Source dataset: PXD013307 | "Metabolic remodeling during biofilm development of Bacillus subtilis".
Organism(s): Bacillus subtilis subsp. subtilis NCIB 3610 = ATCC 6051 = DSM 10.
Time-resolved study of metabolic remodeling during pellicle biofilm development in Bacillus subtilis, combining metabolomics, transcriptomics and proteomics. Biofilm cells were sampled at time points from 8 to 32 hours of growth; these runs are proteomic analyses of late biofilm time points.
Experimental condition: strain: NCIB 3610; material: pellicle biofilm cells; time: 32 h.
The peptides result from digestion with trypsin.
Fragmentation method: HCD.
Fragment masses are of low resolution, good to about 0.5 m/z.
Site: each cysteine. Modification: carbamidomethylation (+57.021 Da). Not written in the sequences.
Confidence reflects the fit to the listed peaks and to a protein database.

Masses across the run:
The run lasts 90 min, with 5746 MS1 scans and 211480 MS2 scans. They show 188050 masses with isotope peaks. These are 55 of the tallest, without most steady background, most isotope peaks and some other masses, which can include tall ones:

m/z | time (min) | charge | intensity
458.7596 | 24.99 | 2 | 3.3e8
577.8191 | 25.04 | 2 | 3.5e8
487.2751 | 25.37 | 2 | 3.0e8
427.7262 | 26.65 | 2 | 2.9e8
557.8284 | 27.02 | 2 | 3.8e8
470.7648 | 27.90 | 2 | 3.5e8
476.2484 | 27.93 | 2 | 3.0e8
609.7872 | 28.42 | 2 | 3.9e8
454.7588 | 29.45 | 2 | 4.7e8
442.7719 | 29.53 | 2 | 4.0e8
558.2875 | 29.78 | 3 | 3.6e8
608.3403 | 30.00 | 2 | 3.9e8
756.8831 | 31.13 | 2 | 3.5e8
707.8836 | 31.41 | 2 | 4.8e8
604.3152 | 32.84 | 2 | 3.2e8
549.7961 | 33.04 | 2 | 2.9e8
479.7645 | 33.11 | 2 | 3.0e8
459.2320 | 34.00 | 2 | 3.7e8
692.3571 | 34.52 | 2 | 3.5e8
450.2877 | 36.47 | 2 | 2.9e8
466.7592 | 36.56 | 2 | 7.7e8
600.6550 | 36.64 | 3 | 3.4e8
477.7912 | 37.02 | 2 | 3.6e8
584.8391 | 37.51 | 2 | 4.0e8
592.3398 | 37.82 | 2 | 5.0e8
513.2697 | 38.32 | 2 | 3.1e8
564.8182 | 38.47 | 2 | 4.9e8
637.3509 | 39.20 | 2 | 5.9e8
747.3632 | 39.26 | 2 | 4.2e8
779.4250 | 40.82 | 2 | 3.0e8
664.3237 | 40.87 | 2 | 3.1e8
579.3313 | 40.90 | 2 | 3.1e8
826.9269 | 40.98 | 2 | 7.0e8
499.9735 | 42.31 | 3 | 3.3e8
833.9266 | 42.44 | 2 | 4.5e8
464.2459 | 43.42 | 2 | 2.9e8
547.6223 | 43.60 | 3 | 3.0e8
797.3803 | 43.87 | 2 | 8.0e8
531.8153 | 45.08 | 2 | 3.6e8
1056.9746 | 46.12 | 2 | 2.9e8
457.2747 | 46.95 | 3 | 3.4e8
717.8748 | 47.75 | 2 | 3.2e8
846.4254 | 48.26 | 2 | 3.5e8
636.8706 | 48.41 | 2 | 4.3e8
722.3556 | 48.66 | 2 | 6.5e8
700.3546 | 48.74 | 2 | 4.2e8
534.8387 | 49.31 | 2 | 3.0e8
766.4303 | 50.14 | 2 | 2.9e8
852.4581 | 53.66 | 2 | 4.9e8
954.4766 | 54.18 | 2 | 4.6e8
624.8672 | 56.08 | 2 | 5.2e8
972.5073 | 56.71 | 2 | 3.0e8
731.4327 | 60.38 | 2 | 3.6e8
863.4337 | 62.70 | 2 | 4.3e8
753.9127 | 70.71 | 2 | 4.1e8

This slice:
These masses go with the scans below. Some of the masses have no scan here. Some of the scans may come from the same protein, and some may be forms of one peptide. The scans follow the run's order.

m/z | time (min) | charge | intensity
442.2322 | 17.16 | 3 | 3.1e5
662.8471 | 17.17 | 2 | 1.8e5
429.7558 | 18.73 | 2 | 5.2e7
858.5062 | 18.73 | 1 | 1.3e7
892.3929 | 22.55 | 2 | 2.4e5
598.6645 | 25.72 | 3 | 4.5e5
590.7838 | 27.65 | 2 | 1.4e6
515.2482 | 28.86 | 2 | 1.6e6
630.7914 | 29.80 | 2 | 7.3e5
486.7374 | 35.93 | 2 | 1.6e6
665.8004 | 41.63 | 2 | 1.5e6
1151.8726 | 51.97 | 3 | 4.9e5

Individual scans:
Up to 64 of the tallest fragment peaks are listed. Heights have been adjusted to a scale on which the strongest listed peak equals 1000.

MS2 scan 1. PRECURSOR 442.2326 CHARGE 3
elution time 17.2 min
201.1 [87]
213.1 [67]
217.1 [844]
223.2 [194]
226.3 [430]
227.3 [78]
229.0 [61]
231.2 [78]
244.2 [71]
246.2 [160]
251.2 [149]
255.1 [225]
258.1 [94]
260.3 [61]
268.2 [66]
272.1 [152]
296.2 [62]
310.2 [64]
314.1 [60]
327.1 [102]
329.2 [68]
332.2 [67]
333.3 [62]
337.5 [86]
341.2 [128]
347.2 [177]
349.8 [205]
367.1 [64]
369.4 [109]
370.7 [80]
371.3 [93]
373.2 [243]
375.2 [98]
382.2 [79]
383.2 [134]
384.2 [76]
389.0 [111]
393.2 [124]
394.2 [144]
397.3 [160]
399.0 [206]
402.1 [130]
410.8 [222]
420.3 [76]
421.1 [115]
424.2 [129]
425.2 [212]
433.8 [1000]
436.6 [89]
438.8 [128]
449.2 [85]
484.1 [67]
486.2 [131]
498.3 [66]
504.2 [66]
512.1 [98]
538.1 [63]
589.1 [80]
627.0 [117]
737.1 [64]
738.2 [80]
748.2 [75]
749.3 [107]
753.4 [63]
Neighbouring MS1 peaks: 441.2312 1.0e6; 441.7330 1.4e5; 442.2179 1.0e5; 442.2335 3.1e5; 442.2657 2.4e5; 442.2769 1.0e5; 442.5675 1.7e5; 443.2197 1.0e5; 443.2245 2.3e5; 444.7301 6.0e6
Top candidate: HIVVKDEEEAR
Probability correct: 0.99
From: Putative peptidyl-prolyl cis-trans isomerase YacD (yacD, P37566)
Explained peaks: 223.2 = a2; 246.2 = y2; 251.2 = b2; 332.2 = b3-18; 375.2 = y3; 438.8 = y7(2+); 449.2 = b4; 504.2 = y4; 748.2 = y6

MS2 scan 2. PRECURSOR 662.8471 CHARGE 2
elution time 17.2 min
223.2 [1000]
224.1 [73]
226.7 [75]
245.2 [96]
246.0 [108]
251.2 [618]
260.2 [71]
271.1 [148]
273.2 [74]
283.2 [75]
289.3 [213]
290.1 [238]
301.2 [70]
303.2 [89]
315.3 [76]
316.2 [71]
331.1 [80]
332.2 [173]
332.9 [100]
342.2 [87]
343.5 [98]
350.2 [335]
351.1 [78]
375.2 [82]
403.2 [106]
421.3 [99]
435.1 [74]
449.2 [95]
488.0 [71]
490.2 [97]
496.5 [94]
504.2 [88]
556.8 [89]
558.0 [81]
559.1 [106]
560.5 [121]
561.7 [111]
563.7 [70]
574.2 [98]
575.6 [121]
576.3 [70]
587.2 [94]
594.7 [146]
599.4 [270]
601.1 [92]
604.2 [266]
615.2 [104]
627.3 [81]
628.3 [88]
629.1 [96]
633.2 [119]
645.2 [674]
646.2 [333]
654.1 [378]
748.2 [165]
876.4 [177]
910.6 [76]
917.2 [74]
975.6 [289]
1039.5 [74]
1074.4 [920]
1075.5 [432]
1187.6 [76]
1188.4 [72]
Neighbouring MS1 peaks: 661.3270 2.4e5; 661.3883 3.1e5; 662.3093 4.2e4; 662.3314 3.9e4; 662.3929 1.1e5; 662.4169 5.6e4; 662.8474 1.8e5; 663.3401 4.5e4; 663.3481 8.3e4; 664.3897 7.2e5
Same neutral mass as scan 1, in a different charge state and at about the same time. Shared peaks include that scan's b2, b4, y2, y3, y4 and y6.
Top candidate: HIVVKDEEEAR
Probability correct: 0.99
From: Putative peptidyl-prolyl cis-trans isomerase YacD (yacD, P37566)
Explained peaks: 223.2 = a2; 246.0 = y2; 251.2 = b2; 289.3 = b5(2+); 332.2 = b3-18; 350.2 = b3; 351.1 = b3+i; 375.2 = y3; 421.3 = a4; 449.2 = b4; 504.2 = y4; 615.2 = y5-18; 633.2 = y5; 654.1 = precursor-18(2+); 748.2 = y6; 876.4 = y7; 975.6 = y8; 1074.4 = y9; 1075.5 = y9+i; 1187.6 = y10

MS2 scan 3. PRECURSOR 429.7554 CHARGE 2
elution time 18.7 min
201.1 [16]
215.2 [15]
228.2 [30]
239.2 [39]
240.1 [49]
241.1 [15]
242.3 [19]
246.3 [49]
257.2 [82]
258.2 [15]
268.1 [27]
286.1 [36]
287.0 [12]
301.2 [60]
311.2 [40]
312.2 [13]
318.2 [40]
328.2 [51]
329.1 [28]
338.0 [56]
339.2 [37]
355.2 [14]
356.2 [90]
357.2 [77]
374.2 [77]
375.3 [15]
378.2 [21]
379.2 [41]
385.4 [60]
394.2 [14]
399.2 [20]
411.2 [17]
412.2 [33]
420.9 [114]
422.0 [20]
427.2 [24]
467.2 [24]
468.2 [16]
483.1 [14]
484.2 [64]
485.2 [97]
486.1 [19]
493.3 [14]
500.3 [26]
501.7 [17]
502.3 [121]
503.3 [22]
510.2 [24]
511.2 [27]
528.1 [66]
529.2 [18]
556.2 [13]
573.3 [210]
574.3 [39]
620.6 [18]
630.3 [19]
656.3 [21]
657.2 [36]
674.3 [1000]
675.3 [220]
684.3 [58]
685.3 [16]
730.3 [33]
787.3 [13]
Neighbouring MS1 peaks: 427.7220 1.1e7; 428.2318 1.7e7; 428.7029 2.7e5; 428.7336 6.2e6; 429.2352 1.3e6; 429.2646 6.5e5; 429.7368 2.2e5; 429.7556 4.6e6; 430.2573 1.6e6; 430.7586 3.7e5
Top candidate: AITAQQVK
Probability correct: 0.99
From: Elongation factor Ts (tsf, P80700)
Explained peaks: 228.2 = y2-18; 246.3 = y2; 268.1 = b3-18; 286.1 = b3; 356.2 = y3-18; 374.2 = y3; 375.3 = y3+i; 420.9 = precursor-18(2+); 467.2 = b5-18; 484.2 = y4-18; 485.2 = b5; 486.1 = b5+i; 502.3 = y4; 503.3 = y4+i; 573.3 = y5; 574.3 = y5+i; 656.3 = y6-18; 674.3 = y6; 675.3 = y6+i; 684.3 = a7

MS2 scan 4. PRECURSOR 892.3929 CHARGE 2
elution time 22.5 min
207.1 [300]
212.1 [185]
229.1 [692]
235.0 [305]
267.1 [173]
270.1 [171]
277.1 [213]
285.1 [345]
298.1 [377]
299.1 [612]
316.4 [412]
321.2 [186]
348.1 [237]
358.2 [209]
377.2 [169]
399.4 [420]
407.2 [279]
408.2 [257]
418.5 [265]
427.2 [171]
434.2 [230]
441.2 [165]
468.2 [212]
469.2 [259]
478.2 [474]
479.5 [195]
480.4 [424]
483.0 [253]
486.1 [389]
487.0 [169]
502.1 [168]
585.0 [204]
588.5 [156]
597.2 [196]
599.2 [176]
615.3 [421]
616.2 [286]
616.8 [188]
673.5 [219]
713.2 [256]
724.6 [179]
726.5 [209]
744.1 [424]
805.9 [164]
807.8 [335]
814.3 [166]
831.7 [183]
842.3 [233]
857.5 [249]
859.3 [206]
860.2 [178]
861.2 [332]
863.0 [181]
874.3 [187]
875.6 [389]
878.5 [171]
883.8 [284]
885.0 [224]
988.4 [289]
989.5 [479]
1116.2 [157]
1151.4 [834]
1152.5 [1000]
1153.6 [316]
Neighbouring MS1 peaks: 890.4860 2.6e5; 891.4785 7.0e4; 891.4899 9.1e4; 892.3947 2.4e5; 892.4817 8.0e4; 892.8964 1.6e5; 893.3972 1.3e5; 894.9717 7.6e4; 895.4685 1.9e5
Top candidate: AVNNSFYEDEHTTEK
Probability correct: 0.99
From: Putative peptidyl-prolyl cis-trans isomerase YacD (yacD, P37566)
Explained peaks: 267.1 = b3-18; 285.1 = b3; 377.2 = y3; 468.2 = b5-18; 469.2 = b5-17; 478.2 = y4; 486.1 = b5; 487.0 = b5+i; 597.2 = y5-18; 615.3 = y5; 807.8 = y13(2+); 842.3 = y7-17; 859.3 = y7; 988.4 = y8; 1151.4 = y9

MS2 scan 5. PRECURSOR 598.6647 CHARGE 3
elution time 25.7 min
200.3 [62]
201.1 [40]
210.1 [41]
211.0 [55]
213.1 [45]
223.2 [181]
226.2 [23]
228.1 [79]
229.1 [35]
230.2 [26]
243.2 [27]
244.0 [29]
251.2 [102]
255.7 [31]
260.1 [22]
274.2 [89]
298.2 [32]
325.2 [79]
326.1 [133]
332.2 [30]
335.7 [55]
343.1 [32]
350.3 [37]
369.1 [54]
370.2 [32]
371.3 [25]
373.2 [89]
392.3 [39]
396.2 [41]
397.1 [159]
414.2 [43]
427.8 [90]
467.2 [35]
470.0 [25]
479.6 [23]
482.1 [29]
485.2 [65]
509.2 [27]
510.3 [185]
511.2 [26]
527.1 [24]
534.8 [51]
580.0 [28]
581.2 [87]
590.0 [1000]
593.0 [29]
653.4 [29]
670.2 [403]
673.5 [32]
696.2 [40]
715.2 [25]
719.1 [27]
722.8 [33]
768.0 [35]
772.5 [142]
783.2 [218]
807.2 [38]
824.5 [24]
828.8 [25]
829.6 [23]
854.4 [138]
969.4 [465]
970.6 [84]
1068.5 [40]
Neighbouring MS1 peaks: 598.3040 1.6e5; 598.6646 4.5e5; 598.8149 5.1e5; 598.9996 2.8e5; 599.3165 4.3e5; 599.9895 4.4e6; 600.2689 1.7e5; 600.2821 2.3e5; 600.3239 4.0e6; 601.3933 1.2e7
Top candidate: HIVVKDEEEAREVLK
Probability correct: 0.90
From: Putative peptidyl-prolyl cis-trans isomerase YacD (yacD, P37566)
Explained peaks: 223.2 = a2; 243.2 = y2-17; 251.2 = b2; 260.1 = y2; 332.2 = b3-18; 350.3 = b3; 673.5 = y11(2+); 768.0 = b13(2+); 772.5 = y13(2+); 824.5 = b14(2+)

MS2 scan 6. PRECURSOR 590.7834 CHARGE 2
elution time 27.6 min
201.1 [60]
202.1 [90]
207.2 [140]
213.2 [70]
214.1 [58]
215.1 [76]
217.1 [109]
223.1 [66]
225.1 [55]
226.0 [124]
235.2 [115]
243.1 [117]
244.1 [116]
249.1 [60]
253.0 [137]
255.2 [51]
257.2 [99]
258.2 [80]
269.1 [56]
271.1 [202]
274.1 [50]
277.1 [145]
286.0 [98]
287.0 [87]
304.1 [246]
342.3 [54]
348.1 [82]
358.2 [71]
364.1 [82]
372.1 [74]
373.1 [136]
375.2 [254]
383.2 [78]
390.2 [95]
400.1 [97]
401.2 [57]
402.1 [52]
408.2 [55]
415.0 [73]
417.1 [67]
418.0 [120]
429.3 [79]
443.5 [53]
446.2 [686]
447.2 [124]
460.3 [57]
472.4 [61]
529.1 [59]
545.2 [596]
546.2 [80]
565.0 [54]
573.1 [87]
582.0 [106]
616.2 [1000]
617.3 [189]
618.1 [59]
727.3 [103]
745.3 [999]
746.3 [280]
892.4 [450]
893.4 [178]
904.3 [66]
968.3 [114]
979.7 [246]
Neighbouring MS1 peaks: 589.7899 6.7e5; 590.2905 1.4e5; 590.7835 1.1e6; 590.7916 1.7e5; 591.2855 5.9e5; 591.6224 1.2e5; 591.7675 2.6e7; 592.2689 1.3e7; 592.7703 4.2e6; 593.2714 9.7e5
Top candidate: GGSSFEAVAAER
Probability correct: 0.99
From: Putative peptidyl-prolyl cis-trans isomerase YacD (yacD, P37566)
Explained peaks: 202.1 = b3; 271.1 = b4-18; 286.0 = y2-18; 304.1 = y2; 358.2 = y3-17; 373.1 = y7(2+); 375.2 = y3; 408.2 = a5; 429.3 = y4-17; 446.2 = y4; 447.2 = y4+i; 545.2 = y5; 546.2 = y5+i; 582.0 = precursor-18(2+); 616.2 = y6; 617.3 = y6+i; 745.3 = y7; 746.3 = y7+i; 892.4 = y8; 893.4 = y8+i

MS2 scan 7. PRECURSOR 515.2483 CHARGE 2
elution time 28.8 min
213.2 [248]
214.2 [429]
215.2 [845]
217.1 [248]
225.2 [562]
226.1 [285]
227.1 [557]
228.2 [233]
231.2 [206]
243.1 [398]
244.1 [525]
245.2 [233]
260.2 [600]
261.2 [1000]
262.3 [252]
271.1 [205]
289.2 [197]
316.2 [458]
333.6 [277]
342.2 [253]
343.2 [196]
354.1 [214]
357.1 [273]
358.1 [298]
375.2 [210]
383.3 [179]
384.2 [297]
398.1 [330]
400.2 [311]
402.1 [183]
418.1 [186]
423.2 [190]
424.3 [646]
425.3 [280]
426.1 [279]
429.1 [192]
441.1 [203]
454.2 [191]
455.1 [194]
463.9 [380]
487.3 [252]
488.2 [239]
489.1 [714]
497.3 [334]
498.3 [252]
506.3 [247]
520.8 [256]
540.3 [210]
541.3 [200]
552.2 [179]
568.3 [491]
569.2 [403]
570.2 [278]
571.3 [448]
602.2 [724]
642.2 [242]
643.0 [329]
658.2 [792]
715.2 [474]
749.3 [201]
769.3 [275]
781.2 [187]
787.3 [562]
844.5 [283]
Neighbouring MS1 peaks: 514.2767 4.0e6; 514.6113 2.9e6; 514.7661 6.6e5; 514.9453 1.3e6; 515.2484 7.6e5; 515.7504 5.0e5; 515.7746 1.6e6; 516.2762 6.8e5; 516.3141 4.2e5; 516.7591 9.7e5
Top candidate: ELESFYNK
Probability correct: 0.99
From: Putative peptidyl-prolyl cis-trans isomerase YacD (yacD, P37566)
Explained peaks: 215.2 = a2; 225.2 = b2-18; 243.1 = b2; 261.2 = y2; 354.1 = b3-18; 424.3 = y3; 441.1 = b4-18; 506.3 = precursor-18(2+); 571.3 = y4; 658.2 = y5; 769.3 = b6; 787.3 = y6

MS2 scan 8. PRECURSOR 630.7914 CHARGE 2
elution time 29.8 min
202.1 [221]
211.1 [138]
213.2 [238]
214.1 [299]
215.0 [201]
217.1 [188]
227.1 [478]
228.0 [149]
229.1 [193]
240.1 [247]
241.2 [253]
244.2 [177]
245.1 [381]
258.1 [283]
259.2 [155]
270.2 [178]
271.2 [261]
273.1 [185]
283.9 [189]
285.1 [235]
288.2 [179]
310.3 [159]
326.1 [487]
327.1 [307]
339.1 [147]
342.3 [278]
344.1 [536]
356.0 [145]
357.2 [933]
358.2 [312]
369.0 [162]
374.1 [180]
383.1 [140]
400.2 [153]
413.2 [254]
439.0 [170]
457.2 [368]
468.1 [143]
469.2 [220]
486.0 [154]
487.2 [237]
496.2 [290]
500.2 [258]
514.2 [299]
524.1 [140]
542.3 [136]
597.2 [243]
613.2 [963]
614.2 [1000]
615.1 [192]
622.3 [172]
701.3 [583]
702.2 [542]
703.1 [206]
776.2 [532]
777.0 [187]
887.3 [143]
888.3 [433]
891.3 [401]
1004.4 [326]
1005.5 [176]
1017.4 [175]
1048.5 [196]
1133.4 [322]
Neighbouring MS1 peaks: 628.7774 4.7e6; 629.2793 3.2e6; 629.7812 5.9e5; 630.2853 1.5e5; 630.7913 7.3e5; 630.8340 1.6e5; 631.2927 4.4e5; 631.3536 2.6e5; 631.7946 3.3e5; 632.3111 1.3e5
Top candidate: EDEWSQEPIK
Probability correct: 0.99
From: Putative peptidyl-prolyl cis-trans isomerase YacD (yacD, P37566)
Explained peaks: 217.1 = a2; 227.1 = b2-18; 245.1 = b2; 339.1 = y3-18; 356.0 = b3-18; 357.2 = y3; 358.2 = y3+i; 374.1 = b3; 468.1 = y4-18; 469.2 = y4-17; 486.0 = y4; 614.2 = y5; 615.1 = y5+i; 701.3 = y6; 887.3 = y7 or b7-17

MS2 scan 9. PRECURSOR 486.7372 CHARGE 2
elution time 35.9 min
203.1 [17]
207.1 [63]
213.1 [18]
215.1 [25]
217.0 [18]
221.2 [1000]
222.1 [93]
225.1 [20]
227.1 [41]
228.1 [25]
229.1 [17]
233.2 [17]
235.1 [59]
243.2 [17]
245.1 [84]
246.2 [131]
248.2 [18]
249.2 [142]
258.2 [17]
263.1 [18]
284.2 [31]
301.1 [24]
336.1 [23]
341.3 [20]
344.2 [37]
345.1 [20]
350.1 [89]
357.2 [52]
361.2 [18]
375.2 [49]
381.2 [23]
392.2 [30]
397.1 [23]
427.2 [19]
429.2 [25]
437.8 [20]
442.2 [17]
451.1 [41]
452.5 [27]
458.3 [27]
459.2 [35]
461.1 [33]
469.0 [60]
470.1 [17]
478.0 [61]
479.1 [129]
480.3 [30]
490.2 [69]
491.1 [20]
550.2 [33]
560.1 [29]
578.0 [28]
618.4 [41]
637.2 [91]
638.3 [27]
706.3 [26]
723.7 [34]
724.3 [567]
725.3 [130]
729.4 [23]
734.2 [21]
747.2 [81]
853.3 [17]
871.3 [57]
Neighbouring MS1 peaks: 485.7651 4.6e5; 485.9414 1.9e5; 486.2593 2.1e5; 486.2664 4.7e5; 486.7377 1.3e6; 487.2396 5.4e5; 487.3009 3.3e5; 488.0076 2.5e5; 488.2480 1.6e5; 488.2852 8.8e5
Top candidate: TFSFDEVK
Probability correct: 0.99
From: Putative peptidyl-prolyl cis-trans isomerase YacD (yacD, P37566)
Explained peaks: 221.2 = a2; 246.2 = y2; 249.2 = b2; 336.1 = b3; 357.2 = y3-18; 375.2 = y3; 490.2 = y4; 491.1 = y4+i; 637.2 = y5; 638.3 = y5+i; 706.3 = y6-18; 724.3 = y6; 725.3 = y6+i; 871.3 = y7

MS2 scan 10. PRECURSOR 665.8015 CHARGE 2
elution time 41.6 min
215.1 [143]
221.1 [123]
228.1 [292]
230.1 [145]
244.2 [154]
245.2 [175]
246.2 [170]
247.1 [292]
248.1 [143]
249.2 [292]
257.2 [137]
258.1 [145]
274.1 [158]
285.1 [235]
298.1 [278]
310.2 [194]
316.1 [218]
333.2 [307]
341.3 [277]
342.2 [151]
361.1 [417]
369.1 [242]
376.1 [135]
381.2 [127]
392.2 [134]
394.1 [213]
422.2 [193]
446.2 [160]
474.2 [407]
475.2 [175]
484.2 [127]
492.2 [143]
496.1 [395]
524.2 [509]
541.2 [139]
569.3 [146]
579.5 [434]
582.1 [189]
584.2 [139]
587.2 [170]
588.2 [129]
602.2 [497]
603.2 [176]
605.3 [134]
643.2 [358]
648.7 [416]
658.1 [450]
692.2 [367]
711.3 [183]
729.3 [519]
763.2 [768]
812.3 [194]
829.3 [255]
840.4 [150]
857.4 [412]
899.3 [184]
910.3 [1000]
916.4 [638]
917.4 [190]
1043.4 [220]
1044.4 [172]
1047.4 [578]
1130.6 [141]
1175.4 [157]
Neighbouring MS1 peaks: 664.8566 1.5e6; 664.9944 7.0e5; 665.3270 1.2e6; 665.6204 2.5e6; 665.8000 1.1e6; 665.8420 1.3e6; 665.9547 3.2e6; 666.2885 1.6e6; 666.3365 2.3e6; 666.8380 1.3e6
Top candidate: EADVSWFYGEK
Probability correct: 0.90
From: Putative peptidyl-prolyl cis-trans isomerase YacD (yacD, P37566)
Explained peaks: 258.1 = y2-18; 298.1 = b3-18; 316.1 = b3 or y3-17; 333.2 = y3; 484.2 = b5-18; 496.1 = y4; 643.2 = y5; 812.3 = y6-17; 829.3 = y6; 899.3 = y7-17; 916.4 = y7; 917.4 = y7+i; 1130.6 = y9

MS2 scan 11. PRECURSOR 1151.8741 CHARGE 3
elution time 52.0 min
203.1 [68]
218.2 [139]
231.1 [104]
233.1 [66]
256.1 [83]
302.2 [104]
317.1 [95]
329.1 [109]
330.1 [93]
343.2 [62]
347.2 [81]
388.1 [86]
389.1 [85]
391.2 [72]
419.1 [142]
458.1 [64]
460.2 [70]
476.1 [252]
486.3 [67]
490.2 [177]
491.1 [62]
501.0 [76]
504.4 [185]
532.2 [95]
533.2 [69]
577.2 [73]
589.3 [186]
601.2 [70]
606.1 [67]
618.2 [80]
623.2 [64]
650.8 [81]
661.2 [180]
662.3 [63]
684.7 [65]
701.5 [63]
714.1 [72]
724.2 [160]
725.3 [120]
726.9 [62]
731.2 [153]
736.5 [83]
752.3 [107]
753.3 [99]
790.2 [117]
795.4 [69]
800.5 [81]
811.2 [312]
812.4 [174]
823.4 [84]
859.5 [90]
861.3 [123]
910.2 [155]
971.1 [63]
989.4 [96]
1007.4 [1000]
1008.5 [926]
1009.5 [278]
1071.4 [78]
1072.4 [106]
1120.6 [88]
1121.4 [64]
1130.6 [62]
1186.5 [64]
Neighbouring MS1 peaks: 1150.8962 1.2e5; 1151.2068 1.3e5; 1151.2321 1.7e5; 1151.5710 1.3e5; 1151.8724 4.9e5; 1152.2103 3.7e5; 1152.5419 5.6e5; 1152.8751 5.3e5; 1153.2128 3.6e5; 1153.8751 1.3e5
Top candidate: STDRYTSPYGGDLGFVTEASDNIPSAYIEEAK
Probability correct: 0.99
From: Putative peptidyl-prolyl cis-trans isomerase YacD (yacD, P37566)
Explained peaks: 218.2 = y2; 329.1 = y3-18; 347.2 = y3; 458.1 = y4-18; 460.2 = b4; 476.1 = y4; 504.4 = y9(2+); 589.3 = y5; 606.1 = b5-17; 623.2 = b5; 650.8 = b12(2+); 724.2 = b6; 752.3 = y6; 811.2 = b7; 812.4 = b7+i; 823.4 = y7; 910.2 = y8 or y17-18(2+); 989.4 = y9-18; 1007.4 = y9; 1071.4 = b9; 1120.6 = y10; 1121.4 = y10+i

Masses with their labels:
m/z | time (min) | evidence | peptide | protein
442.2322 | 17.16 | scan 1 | HIVVKDEEEAR | yacD
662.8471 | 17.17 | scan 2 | HIVVKDEEEAR | yacD
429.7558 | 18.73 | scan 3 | AITAQQVK | tsf
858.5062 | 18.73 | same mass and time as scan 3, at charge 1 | AITAQQVK | tsf
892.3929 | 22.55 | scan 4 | AVNNSFYEDEHTTEK | yacD
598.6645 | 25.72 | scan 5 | HIVVKDEEEAREVLK | yacD
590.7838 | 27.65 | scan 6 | GGSSFEAVAAER | yacD
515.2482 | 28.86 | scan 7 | ELESFYNK | yacD
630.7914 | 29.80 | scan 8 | EDEWSQEPIK | yacD
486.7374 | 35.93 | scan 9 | TFSFDEVK | yacD
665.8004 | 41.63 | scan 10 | EADVSWFYGEK | yacD
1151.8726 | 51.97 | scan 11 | STDRYTSPYGGDLGFVTEASDNIPSAYIEEAK | yacD

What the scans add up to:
- Scans 1, 2, 4, 5, 6, 7, 8, 9, 10 and 11: 9 peptides of Putative peptidyl-prolyl cis-trans isomerase YacD (yacD, P37566). These scans cover residues 99-113, 139-146, 161-175, 179-222, 226-235, 253-260 and 284-294 of its 297 residues.